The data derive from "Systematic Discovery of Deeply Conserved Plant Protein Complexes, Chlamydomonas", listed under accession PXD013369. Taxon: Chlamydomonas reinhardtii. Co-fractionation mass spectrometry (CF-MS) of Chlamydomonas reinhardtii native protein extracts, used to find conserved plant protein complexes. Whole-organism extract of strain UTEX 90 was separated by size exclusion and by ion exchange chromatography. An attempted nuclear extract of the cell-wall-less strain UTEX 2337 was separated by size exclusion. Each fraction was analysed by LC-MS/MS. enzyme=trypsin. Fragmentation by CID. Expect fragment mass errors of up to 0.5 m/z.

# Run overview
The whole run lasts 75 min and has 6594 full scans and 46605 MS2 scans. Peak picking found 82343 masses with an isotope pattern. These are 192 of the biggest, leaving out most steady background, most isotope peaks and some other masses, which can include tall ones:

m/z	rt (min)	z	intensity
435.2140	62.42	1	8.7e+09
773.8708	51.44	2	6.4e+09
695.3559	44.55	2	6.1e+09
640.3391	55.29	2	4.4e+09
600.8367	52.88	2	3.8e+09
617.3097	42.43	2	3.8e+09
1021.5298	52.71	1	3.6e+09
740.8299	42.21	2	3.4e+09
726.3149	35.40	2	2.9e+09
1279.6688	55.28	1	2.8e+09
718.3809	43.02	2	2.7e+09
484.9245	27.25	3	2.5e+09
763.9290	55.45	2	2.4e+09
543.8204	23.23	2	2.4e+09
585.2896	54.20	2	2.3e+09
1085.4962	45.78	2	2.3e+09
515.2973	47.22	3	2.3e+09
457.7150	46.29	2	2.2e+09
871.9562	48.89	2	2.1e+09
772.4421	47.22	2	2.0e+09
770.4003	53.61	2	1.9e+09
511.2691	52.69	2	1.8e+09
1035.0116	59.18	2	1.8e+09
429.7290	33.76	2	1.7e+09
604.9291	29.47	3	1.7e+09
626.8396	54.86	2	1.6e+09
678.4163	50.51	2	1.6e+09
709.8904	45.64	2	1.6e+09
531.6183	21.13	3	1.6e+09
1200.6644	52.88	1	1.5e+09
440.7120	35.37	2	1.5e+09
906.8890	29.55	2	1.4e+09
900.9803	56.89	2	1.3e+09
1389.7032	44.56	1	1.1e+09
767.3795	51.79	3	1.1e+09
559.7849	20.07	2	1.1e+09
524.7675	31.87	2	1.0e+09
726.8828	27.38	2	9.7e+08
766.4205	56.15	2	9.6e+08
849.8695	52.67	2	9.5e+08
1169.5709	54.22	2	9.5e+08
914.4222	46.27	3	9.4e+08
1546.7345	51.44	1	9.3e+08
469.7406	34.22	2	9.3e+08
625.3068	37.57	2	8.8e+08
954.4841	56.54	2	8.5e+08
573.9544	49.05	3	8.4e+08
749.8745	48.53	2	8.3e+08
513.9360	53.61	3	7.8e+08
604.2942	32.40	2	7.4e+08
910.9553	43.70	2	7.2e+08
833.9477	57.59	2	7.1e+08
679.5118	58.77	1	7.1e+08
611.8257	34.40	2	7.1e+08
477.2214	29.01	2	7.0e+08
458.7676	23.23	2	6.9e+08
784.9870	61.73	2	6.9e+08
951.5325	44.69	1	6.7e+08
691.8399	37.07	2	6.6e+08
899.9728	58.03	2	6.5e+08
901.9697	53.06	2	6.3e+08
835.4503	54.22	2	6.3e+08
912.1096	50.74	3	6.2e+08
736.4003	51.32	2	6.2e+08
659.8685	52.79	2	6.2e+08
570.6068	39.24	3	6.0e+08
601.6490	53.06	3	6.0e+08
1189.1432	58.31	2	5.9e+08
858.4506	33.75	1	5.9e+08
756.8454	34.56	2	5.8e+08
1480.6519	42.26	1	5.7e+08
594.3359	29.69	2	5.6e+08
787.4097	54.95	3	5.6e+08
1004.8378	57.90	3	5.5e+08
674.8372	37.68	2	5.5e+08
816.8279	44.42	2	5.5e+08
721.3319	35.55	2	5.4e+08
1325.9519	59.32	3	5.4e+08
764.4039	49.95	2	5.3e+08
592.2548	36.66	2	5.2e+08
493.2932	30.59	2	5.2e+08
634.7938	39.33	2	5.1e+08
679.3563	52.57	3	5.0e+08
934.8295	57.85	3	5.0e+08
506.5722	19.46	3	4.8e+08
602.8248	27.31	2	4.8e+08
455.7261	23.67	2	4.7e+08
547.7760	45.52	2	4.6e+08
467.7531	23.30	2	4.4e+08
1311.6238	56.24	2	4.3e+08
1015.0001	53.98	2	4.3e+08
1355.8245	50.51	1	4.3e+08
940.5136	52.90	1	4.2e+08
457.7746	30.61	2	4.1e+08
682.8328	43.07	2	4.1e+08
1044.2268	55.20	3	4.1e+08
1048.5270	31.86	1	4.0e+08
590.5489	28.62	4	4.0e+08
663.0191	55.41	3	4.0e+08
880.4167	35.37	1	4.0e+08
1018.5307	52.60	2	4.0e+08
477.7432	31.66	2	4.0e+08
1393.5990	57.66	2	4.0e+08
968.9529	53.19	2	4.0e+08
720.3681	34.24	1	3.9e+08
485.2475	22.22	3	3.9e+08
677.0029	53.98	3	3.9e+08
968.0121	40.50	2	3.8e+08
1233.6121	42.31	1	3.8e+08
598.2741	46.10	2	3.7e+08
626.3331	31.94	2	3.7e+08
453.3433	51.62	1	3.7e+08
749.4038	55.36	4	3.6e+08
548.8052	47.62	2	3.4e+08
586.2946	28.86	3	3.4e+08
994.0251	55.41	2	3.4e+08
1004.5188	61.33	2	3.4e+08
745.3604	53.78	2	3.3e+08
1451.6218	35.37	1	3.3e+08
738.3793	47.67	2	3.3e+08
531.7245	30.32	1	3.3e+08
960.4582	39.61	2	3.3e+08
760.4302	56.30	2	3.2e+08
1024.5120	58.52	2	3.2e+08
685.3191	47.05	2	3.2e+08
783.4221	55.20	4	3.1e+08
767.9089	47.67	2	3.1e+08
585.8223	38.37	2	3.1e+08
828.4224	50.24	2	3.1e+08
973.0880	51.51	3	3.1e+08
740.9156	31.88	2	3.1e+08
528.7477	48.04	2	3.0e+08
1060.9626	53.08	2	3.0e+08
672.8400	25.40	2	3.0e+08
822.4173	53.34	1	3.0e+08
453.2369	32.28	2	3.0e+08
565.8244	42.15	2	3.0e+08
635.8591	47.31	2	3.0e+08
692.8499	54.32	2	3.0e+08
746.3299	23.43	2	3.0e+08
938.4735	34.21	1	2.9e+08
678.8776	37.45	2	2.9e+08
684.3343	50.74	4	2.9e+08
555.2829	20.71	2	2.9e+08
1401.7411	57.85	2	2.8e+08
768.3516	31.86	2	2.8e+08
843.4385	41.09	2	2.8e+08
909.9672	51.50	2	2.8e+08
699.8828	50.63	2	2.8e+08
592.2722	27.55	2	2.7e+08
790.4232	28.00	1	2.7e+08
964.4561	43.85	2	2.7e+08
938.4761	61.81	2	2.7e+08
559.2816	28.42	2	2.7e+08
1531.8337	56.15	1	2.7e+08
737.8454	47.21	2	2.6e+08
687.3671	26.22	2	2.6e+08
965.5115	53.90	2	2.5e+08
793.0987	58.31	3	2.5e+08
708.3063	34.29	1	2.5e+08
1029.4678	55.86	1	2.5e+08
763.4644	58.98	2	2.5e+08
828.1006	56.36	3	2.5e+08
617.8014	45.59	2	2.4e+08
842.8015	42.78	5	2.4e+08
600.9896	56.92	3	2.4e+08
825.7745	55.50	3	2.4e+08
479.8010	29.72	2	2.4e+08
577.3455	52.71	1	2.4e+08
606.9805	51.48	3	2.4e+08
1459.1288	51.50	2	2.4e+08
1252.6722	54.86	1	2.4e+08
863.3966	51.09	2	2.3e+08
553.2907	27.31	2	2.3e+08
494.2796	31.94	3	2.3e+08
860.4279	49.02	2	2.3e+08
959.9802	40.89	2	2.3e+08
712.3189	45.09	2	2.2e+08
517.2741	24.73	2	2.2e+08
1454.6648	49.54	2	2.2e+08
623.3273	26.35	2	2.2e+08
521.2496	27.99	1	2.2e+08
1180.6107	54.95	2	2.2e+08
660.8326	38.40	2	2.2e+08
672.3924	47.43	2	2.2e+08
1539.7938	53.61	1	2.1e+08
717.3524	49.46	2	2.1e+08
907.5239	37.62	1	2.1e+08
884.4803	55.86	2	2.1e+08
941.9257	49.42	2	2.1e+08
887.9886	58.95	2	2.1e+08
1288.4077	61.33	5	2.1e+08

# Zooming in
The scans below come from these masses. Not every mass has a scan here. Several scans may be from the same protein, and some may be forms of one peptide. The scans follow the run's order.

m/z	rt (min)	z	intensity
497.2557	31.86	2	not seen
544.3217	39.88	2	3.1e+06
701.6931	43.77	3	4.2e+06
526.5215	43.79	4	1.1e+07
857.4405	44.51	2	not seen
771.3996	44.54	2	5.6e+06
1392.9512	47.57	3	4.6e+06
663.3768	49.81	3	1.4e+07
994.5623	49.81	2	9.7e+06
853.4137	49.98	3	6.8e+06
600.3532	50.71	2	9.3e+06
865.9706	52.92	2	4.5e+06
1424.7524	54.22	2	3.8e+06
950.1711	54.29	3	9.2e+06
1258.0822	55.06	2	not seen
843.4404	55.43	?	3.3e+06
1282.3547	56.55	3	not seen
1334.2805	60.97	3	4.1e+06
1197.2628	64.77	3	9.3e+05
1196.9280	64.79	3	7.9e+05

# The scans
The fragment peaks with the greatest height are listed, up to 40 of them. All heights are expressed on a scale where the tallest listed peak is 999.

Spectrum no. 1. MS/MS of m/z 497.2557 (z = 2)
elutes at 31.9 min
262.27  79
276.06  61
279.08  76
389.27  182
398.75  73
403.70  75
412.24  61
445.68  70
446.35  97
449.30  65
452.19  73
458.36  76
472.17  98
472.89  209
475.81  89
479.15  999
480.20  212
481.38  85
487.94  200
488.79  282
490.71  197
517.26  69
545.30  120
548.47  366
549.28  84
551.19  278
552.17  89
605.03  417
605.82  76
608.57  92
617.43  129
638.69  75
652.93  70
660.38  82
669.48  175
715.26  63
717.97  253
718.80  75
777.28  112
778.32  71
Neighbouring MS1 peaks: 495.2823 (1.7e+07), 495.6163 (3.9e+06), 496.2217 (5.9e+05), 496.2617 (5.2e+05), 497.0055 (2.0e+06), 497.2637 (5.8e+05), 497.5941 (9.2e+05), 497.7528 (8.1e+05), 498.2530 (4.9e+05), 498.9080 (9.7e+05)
Rank 1: unassigned

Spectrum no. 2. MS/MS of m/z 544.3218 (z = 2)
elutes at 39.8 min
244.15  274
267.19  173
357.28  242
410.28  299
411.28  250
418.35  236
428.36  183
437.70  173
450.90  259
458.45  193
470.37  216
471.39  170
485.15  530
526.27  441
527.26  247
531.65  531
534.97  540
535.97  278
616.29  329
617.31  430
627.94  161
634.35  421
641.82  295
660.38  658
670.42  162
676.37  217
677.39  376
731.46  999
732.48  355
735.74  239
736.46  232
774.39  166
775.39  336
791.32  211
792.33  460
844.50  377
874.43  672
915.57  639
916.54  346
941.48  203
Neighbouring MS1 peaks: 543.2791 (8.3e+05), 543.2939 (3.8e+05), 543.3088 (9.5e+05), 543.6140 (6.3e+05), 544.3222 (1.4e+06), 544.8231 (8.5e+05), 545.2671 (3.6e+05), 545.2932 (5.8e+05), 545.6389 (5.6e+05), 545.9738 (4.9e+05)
Rank 1: TAALAELTAVK (confidence 0.99)
Protein: Uncharacterized protein (CHLRE_12g525150v5, A0A2K3D4C3)
Fragment annotation: 731.46 -> y7, 660.38 -> y6, 915.57 -> y9, 844.50 -> y8, 732.48 -> y7 isotope, 916.54 -> y9 isotope, 410.28 -> b5-H2O, 244.15 -> b3, 357.28 -> b4, 418.35 -> y4, 941.48 -> b10, 458.45 -> y9^2, 428.36 -> b5, 670.42 -> b7

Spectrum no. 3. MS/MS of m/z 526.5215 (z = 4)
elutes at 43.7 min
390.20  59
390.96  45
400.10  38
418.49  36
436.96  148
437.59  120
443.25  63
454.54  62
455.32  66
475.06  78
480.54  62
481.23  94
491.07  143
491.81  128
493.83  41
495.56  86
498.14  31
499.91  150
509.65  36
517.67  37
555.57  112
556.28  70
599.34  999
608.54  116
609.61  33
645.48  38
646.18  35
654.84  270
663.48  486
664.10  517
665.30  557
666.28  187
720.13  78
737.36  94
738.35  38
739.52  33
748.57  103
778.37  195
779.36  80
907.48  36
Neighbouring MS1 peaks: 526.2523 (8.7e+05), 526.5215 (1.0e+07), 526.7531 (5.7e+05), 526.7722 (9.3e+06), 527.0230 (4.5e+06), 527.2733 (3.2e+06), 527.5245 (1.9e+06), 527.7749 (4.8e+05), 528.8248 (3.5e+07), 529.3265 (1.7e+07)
Rank 1: HLEDLGLESEFALHSHIR (confidence 0.90)
Protein: Elongation factor 3 (CHLRE_04g222700v5, A8ISZ1)
Fragment annotation: 665.30 -> b6, 663.48 -> y11^2, 778.37 -> b7, 666.28 -> b6 isotope, 491.07 -> y8^2, 608.54 -> b5, 555.57 -> y9^2, 748.57 -> y13^2, 779.36 -> b7 isotope, 720.13 -> y12^2, 907.48 -> b8, 609.61 -> b5 isotope

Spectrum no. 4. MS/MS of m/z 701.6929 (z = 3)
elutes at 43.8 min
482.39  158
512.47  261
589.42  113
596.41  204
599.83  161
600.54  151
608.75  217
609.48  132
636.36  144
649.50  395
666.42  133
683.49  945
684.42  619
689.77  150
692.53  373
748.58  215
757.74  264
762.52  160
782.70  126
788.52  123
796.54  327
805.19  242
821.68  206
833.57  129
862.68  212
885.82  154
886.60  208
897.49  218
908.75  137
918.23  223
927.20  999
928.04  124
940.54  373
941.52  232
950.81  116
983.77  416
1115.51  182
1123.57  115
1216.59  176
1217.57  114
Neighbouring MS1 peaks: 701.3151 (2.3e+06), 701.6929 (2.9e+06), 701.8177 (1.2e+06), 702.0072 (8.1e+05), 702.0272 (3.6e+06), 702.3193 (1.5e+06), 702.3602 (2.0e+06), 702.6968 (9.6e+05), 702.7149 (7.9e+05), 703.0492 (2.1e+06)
Rank 1: HLEDLGLESEFALHSHIR (confidence 0.99)
Protein: Elongation factor 3 (CHLRE_04g222700v5, A8ISZ1)
Fragment annotation: 927.20 -> y16^2, 983.77 -> y17^2, 649.50 -> y5, 796.54 -> b14^2, 512.47 -> y4, 805.19 -> y14^2, 748.58 -> y13^2, 862.68 -> y15^2, 762.52 -> y6, 908.75 -> b16^2, 833.57 -> y7, 1123.57 -> b10

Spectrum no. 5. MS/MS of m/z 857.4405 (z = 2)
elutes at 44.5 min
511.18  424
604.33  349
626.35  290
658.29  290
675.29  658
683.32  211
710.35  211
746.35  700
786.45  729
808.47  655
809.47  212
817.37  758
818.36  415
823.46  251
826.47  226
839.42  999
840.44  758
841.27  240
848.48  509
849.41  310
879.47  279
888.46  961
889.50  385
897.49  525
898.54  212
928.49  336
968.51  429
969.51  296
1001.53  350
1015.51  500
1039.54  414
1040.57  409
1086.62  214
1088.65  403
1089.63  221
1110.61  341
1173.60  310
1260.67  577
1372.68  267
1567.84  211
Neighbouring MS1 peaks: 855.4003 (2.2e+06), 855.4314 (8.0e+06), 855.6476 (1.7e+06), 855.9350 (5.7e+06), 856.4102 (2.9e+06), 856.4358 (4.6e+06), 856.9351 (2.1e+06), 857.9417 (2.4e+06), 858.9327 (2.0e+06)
Rank 1: AAQAAAAASIAAAAEQAEK (confidence 0.99)
Protein: Uncharacterized protein (CHLRE_12g525150v5, A0A2K3D4C3)
Fragment annotation: 888.46 -> y9, 817.37 -> y8, 786.45 -> y17^2, 746.35 -> y7, 675.29 -> y6, 808.47 -> b10-H2O, 897.49 -> b11, 848.48 -> precursor-H2O^2, 968.51 -> b12, 818.36 -> y8 isotope, 1039.54 -> b13, 1088.65 -> y11, 889.50 -> y9 isotope, 1001.53 -> y10, 604.33 -> y5, 1110.61 -> b14, 969.51 -> b12 isotope, 658.29 -> y6-NH3, 626.35 -> b8, 879.47 -> b11-H2O, 1372.68 -> y15, 826.47 -> b10, 1089.63 -> y11 isotope, 809.47 -> b10-H2O isotope, 898.54 -> b11 isotope, 1567.84 -> b18

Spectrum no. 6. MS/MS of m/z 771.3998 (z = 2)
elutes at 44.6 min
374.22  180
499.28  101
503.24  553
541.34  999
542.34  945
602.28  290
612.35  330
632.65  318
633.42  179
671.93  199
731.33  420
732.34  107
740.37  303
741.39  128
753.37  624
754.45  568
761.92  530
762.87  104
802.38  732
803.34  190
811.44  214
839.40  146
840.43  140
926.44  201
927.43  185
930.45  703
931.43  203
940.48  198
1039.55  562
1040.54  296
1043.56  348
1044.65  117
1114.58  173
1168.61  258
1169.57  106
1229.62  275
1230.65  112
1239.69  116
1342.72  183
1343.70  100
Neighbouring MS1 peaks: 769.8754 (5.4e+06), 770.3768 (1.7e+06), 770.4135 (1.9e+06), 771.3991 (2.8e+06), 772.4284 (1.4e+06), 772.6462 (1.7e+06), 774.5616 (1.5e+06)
Rank 1: AQLDALQAEVEAQR (confidence 0.99)
Protein: Uncharacterized protein (CHLRE_12g525150v5, A0A2K3D4C3)
Fragment annotation: 802.38 -> y7, 930.45 -> y8, 1039.55 -> b10, 503.24 -> y4, 761.92 -> precursor-H2O^2, 731.33 -> y6, 1043.56 -> y9, 612.35 -> b6, 740.37 -> b7, 1040.54 -> b10 isotope, 602.28 -> y5, 1229.62 -> y11, 1168.61 -> b11, 811.44 -> b8, 931.43 -> y8 isotope, 671.93 -> y12^2, 940.48 -> b9, 803.34 -> y7 isotope, 1342.72 -> y12, 374.22 -> y3, 1114.58 -> y10, 741.39 -> b7 isotope, 1044.65 -> y9 isotope, 1239.69 -> b12, 1230.65 -> y11 isotope, 732.34 -> y6 isotope, 1169.57 -> b11 isotope, 499.28 -> b5, 1343.70 -> y12 isotope

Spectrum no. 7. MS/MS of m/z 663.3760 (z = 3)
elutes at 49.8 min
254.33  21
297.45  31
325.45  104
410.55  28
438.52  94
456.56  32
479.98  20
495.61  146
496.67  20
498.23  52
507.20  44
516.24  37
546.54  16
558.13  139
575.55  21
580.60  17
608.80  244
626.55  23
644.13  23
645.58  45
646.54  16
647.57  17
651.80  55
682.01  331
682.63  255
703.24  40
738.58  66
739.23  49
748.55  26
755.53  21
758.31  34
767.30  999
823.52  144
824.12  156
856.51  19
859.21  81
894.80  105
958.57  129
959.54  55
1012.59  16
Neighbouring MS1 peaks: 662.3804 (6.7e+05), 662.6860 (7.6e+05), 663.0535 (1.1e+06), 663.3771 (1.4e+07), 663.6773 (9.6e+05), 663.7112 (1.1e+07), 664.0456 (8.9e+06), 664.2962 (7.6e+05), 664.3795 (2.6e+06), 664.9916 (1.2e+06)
Rank 1: EAAALGLFTRPLTTASIQK (confidence 0.99)
Protein: Elongation factor 3 (CHLRE_04g222700v5, A8ISZ1)
Fragment annotation: 767.30 -> y14^2, 682.01 -> y12^2, 608.80 -> y11^2, 823.52 -> y15^2, 558.13 -> y10^2, 958.57 -> y9, 894.80 -> y17^2, 859.21 -> y16^2, 738.58 -> y13^2, 959.54 -> y9 isotope, 755.53 -> b8-H2O, 479.98 -> y9^2

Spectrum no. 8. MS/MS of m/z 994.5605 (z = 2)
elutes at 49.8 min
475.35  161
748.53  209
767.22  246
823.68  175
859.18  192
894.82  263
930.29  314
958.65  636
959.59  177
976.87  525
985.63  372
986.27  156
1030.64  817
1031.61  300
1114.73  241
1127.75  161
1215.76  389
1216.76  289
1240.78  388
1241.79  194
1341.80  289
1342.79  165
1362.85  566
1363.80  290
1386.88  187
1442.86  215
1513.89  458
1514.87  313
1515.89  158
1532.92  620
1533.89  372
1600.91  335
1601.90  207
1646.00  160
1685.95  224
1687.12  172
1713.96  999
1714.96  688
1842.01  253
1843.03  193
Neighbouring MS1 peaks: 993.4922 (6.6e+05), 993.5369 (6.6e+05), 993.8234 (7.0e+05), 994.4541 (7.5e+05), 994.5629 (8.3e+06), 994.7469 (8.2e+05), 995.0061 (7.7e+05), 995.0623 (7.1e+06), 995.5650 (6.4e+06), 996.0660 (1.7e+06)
Same neutral mass as scan 7, at another charge and at about the same time. Shared peaks include that scan's y9, y14^2, y15^2, y16^2 and y17^2.
Rank 1: EAAALGLFTRPLTTASIQK (confidence 0.99)
Protein: Elongation factor 3 (CHLRE_04g222700v5, A8ISZ1)
Fragment annotation: 1713.96 -> b17, 1030.64 -> b10, 1714.96 -> b17 isotope, 958.65 -> y9, 1532.92 -> y14, 1362.85 -> y12, 1513.89 -> b15, 1215.76 -> y11, 1240.78 -> b12, 1533.89 -> y14 isotope, 985.63 -> precursor-H2O^2, 1600.91 -> b16, 930.29 -> y18^2, 1514.87 -> b15 isotope, 1031.61 -> b10 isotope, 1363.80 -> y12 isotope, 1341.80 -> b13, 1216.76 -> y11 isotope, 894.82 -> y17^2, 1842.01 -> b18, 767.22 -> y14^2, 1114.73 -> y10, 1442.86 -> b14, 748.53 -> y7, 1601.90 -> b16 isotope, 1241.79 -> b12 isotope, 1843.03 -> b18 isotope, 859.18 -> y16^2, 959.59 -> y9 isotope, 823.68 -> y15^2, 1342.79 -> b13 isotope, 1127.75 -> b11, 475.35 -> y4, 1646.00 -> y15

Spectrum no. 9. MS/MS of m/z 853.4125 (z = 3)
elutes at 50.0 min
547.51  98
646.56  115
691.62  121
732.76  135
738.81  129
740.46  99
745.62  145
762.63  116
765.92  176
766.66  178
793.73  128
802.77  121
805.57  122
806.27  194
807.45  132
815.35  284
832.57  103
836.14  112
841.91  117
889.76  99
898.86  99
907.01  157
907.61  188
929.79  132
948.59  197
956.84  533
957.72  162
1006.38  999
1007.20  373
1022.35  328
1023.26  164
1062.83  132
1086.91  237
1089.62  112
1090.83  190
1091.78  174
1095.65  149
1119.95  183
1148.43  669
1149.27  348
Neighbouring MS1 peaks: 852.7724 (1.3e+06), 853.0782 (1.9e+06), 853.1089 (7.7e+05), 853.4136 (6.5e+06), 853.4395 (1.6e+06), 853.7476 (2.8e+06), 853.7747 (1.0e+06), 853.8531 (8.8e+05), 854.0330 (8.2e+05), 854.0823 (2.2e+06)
Rank 1: DFGGGIVVISHHN(deam)EFVSALC(cam)NER (confidence 0.85)
Protein: Elongation factor 3 (CHLRE_04g222700v5, A8ISZ1)
Fragment annotation: 1006.38 -> y17^2, 1148.43 -> y21^2, 956.84 -> y16^2, 815.35 -> y22^3, 948.59 -> y8, 806.27 -> b15^2, 907.61 -> y15^2, 1095.65 -> y9, 745.62 -> b8, 732.76 -> b14^2, 738.81 -> y12^2, 762.63 -> y6, 646.56 -> b7, 547.51 -> b6

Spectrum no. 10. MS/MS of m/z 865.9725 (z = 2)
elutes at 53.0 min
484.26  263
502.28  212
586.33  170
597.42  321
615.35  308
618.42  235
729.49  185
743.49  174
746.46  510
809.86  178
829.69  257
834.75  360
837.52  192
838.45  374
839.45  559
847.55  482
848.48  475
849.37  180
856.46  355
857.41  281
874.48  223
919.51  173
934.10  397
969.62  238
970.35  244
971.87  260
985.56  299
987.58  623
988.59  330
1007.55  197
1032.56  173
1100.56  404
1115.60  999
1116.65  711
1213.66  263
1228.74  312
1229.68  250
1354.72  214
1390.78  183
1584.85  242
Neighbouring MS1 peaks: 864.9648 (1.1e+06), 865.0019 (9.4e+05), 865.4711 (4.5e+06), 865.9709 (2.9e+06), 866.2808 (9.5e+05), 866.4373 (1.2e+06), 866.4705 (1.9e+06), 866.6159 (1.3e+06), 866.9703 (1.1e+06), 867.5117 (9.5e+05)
Rank 1: SATELIQLQQELTGAK via the M+1 peak (confidence 0.90)
Protein: Uncharacterized protein (CHLRE_12g525150v5, A0A2K3D4C3)
Fragment annotation: 1115.60 -> y10, 1116.65 -> y10 isotope, 987.58 -> y9, 839.45 -> b8-NH3, 746.46 -> y7, 838.45 -> b8-H2O, 988.59 -> y9 isotope, 597.42 -> b6-H2O, 1228.74 -> y11, 615.35 -> b6, 484.26 -> b5-H2O, 1213.66 -> a11, 1229.68 -> y11 isotope, 969.62 -> y9-H2O, 618.42 -> y6, 874.48 -> y8, 1354.72 -> b12, 502.28 -> b5, 729.49 -> y7-NH3, 743.49 -> b7

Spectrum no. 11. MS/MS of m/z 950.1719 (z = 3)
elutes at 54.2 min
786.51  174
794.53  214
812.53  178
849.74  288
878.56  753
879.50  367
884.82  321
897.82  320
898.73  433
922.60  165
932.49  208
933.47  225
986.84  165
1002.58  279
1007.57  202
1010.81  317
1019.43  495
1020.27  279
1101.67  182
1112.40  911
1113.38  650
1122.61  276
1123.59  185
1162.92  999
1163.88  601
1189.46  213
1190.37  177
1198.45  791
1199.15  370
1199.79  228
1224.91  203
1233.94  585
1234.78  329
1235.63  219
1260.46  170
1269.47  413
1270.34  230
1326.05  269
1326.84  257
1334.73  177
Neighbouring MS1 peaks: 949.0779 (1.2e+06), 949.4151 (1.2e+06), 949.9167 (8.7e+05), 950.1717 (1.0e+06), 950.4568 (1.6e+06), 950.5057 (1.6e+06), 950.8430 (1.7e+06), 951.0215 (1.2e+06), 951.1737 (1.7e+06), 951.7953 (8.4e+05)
Rank 1: VVLAAATWQNPHLIVLDEPTNYLDR (confidence 0.99)
Protein: Elongation factor 3 (CHLRE_04g222700v5, A8ISZ1)
Fragment annotation: 1162.92 -> y19^2, 1112.40 -> y18^2, 1198.45 -> y20^2, 878.56 -> y7, 1233.94 -> y21^2, 1019.43 -> y17^2, 1269.47 -> y22^2, 879.50 -> y7 isotope, 897.82 -> y15^2, 849.74 -> y14^2, 1122.61 -> y9, 1326.05 -> y23^2, 794.53 -> b8-H2O, 1007.57 -> y8, 1123.59 -> y9 isotope, 812.53 -> b8, 1334.73 -> y11, 922.60 -> b9-H2O

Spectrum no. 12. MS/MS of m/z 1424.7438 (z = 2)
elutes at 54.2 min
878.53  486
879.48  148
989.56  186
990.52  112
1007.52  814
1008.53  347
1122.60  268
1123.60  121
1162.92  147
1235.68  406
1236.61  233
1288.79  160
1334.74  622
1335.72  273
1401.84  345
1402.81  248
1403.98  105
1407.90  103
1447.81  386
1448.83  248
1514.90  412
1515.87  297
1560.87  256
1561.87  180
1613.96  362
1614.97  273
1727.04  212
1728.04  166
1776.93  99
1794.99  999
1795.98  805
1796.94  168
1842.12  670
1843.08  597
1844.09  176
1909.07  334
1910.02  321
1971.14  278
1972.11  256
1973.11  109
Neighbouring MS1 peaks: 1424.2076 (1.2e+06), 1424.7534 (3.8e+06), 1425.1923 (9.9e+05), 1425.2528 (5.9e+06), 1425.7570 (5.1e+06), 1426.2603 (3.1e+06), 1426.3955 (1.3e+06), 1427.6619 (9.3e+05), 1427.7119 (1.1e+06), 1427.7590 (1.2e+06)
The same neutral mass as scan 11, in a different charge state and at about the same time. The peaks in common include that scan's y7, y8, y9, y11 and y19^2.
Rank 1: VVLAAATWQNPHLIVLDEPTNYLDR (confidence 0.90)
Protein: Elongation factor 3 (CHLRE_04g222700v5, A8ISZ1)
Fragment annotation: 1794.99 -> y15, 1007.52 -> y8, 1795.98 -> y15 isotope, 1842.12 -> b17, 1334.74 -> y11, 1843.08 -> b17 isotope, 878.53 -> y7, 1514.90 -> b14, 1235.68 -> y10, 1447.81 -> y12, 1613.96 -> b15, 1008.53 -> y8 isotope, 1401.84 -> b13, 1909.07 -> y16, 1910.02 -> y16 isotope, 1515.87 -> b14 isotope, 1971.14 -> b18, 1335.72 -> y11 isotope, 1614.97 -> b15 isotope, 1122.60 -> y9, 1972.11 -> b18 isotope, 1560.87 -> y13, 1402.81 -> b13 isotope, 1448.83 -> y12 isotope, 1236.61 -> y10 isotope, 1727.04 -> b16, 989.56 -> y8-H2O, 1561.87 -> y13 isotope, 1728.04 -> b16 isotope, 1288.79 -> b12, 879.48 -> y7 isotope, 1162.92 -> y19^2, 1123.60 -> y9 isotope, 1776.93 -> y15-H2O

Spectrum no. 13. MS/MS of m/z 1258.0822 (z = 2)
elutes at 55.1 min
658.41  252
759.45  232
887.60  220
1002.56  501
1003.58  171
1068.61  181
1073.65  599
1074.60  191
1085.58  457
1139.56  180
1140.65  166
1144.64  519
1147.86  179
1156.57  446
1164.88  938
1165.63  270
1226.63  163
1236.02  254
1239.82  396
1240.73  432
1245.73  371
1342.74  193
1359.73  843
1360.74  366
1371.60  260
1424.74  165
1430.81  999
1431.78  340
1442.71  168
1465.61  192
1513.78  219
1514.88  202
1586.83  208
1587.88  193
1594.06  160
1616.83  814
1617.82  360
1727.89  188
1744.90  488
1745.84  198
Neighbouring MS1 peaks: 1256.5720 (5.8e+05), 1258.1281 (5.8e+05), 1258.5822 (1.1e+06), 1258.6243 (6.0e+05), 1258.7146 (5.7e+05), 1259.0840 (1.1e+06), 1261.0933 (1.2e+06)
Rank 1: SYEYEVQWANTAADQTSWLPR (confidence 0.99)
Protein: Elongation factor 3 (CHLRE_04g222700v5, A8ISZ1)
Fragment annotation: 1430.81 -> y13, 1359.73 -> y12, 1616.83 -> y14, 1073.65 -> y9, 1144.64 -> y10, 1002.56 -> y8, 1744.90 -> y15, 1085.58 -> b8, 1156.57 -> b9, 1245.73 -> y11, 1360.74 -> y12 isotope, 1617.82 -> y14 isotope, 1431.78 -> y13 isotope, 1371.60 -> b11, 658.41 -> y5, 759.45 -> y6, 887.60 -> y7, 1513.78 -> b13, 1514.88 -> b13 isotope, 1745.84 -> y15 isotope, 1342.74 -> y12-NH3, 1074.60 -> y9 isotope, 1727.89 -> y15-NH3, 1068.61 -> y18^2 or b8-NH3, 1139.56 -> b9-NH3, 1003.58 -> y8 isotope, 1442.71 -> b12, 1424.74 -> b12-H2O

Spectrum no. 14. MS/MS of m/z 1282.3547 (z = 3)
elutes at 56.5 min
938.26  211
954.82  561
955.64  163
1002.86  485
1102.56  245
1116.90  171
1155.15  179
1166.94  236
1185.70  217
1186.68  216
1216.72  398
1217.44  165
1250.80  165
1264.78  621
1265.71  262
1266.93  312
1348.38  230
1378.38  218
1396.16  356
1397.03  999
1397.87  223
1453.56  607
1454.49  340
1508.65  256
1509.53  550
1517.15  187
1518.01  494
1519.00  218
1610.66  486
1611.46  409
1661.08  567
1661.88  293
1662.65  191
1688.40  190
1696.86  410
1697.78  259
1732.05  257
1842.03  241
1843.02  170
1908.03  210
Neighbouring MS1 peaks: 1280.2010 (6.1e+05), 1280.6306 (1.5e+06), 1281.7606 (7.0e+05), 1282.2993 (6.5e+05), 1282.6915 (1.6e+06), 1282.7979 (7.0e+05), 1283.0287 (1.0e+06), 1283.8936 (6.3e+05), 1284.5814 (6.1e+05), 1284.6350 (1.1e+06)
Compared with scan 11, the neutral mass is about 996.55 Da heavier. Moved by the same mass, divided by the ion's charge: scan 11's y15^2 to 1396.16 (y26^2 here), y18^2 to 1610.66 (y29^2 here), y19^2 to 1661.08 (y30^2 here), y20^2 to 1696.86 (y31^2 here), y21^2 to 1732.05 (y32^2 here).
Rank 1: VVLAAATWQNPHLIVLDEPTNYLDRDSLGALAGAIK (confidence 0.90)
Protein: Elongation factor 3 (CHLRE_04g222700v5, A8ISZ1)
Fragment annotation: 1453.56 -> y27^2, 1661.08 -> y30^2, 1610.66 -> y29^2, 1002.86 -> y19^2, 1696.86 -> y31^2, 1216.72 -> y34^3, 1396.16 -> y26^2, 1732.05 -> y32^2, 1842.03 -> b17, 938.26 -> y18^2, 1517.15 -> b27^2 or y28^2, 1155.15 -> y32^3, 1116.90 -> y21^2, 1843.02 -> b17 isotope

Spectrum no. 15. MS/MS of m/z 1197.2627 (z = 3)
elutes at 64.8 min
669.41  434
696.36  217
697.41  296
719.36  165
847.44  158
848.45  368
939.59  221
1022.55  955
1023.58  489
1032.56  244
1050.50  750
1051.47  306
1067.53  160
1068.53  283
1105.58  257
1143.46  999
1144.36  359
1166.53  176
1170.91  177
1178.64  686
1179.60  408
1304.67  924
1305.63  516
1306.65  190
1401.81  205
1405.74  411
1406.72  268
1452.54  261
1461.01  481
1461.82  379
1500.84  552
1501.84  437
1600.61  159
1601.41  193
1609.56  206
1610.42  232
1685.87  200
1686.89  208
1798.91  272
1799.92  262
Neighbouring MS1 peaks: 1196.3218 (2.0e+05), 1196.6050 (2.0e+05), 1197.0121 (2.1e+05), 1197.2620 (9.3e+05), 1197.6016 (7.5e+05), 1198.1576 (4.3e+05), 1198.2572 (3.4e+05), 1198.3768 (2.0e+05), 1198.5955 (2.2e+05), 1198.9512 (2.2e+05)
Rank 1: TEGFLPAAQIMEIVGQIEAGQTPGQPQQPEAPQQ via the M+1 peak (confidence 0.60)
Protein: Uncharacterized protein (CHLRE_02g142800v5, A8J0Q8), if the peptide is right
Fragment annotation: 1143.46 -> b22^2, 1022.55 -> y9, 1304.67 -> y12, 1500.84 -> b14, 1305.63 -> y12 isotope, 1023.58 -> y9 isotope, 1461.01 -> b28^2, 1501.84 -> b14 isotope, 669.41 -> y6, 1405.74 -> y13, 1798.91 -> b17, 1406.72 -> y13 isotope, 1799.92 -> b17 isotope, 1686.89 -> b16 isotope, 1609.56 -> b31^2, 1401.81 -> b13, 1685.87 -> b16, 1600.61 -> b31-H2O^2

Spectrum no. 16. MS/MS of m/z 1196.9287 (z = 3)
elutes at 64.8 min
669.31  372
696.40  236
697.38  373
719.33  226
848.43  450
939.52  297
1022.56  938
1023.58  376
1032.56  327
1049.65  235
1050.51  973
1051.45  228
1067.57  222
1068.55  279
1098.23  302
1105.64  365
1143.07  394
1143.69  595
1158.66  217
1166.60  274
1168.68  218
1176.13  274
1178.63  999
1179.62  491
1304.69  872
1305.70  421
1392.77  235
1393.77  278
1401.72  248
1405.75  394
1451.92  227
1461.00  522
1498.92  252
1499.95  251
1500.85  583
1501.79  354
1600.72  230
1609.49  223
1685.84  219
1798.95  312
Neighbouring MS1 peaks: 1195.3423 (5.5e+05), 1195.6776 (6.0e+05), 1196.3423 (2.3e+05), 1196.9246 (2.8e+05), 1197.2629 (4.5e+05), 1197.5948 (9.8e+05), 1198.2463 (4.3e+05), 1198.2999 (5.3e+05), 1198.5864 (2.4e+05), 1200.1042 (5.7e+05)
Rank 1: TEGFLPAAQIMEIVGQIEAGQTPGQPQQPEAPQQ (confidence 0.60)
Protein: Uncharacterized protein (CHLRE_02g142800v5, A8J0Q8), if the peptide is right
Fragment annotation: 1022.56 -> y9, 1304.69 -> y12, 1500.85 -> b14, 1461.00 -> b28^2, 1305.70 -> y12 isotope, 1405.75 -> y13, 1143.07 -> b22^2, 1023.58 -> y9 isotope, 669.31 -> y6, 1501.79 -> b14 isotope, 1798.95 -> b17, 1401.72 -> b13, 1392.77 -> y26-H2O^2, 1451.92 -> b28-H2O^2, 1609.49 -> b31^2, 1685.84 -> b16

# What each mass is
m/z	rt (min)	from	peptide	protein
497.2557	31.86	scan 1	unassigned	-
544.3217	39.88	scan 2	TAALAELTAVK	Uncharacterized protein (A0A2K3D4C3)
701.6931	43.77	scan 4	HLEDLGLESEFALHSHIR	Elongation factor 3 (A8ISZ1)
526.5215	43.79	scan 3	HLEDLGLESEFALHSHIR	Elongation factor 3 (A8ISZ1)
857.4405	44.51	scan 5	AAQAAAAASIAAAAEQAEK	Uncharacterized protein (A0A2K3D4C3)
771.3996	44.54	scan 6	AQLDALQAEVEAQR	Uncharacterized protein (A0A2K3D4C3)
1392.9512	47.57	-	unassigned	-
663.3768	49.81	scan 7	EAAALGLFTRPLTTASIQK	Elongation factor 3 (A8ISZ1)
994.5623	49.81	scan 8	EAAALGLFTRPLTTASIQK	Elongation factor 3 (A8ISZ1)
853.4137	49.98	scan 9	DFGGGIVVISHHN(deam)EFVSALC(cam)NER	Elongation factor 3 (A8ISZ1)
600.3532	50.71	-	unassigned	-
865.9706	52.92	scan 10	SATELIQLQQELTGAK via the M+1 peak	Uncharacterized protein (A0A2K3D4C3)
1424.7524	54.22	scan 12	VVLAAATWQNPHLIVLDEPTNYLDR	Elongation factor 3 (A8ISZ1)
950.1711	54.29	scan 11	VVLAAATWQNPHLIVLDEPTNYLDR	Elongation factor 3 (A8ISZ1)
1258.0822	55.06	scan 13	SYEYEVQWANTAADQTSWLPR	Elongation factor 3 (A8ISZ1)
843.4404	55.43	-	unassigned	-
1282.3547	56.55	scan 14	VVLAAATWQNPHLIVLDEPTNYLDRDSLGALAGAIK	Elongation factor 3 (A8ISZ1)
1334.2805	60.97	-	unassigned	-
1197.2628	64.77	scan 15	TEGFLPAAQIMEIVGQIEAGQTPGQPQQPEAPQQ via the M+1 peak (uncertain)	Uncharacterized protein (A8J0Q8), if the peptide is right
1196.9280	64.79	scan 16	TEGFLPAAQIMEIVGQIEAGQTPGQPQQPEAPQQ (uncertain)	Uncharacterized protein (A8J0Q8), if the peptide is right

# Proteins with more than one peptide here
- Scans 2, 5, 6 and 10: 4 peptides of Uncharacterized protein (CHLRE_12g525150v5, A0A2K3D4C3). These scans cover residues 96-111, 194-212, 219-232 and 260-270 of its 670 residues.
- Scans 3, 4, 7, 8, 9, 11, 12, 13 and 14: 6 peptides of Elongation factor 3 (CHLRE_04g222700v5, A8ISZ1). These scans cover residues 833-853, 872-908 and 918-976 of its 1053 residues.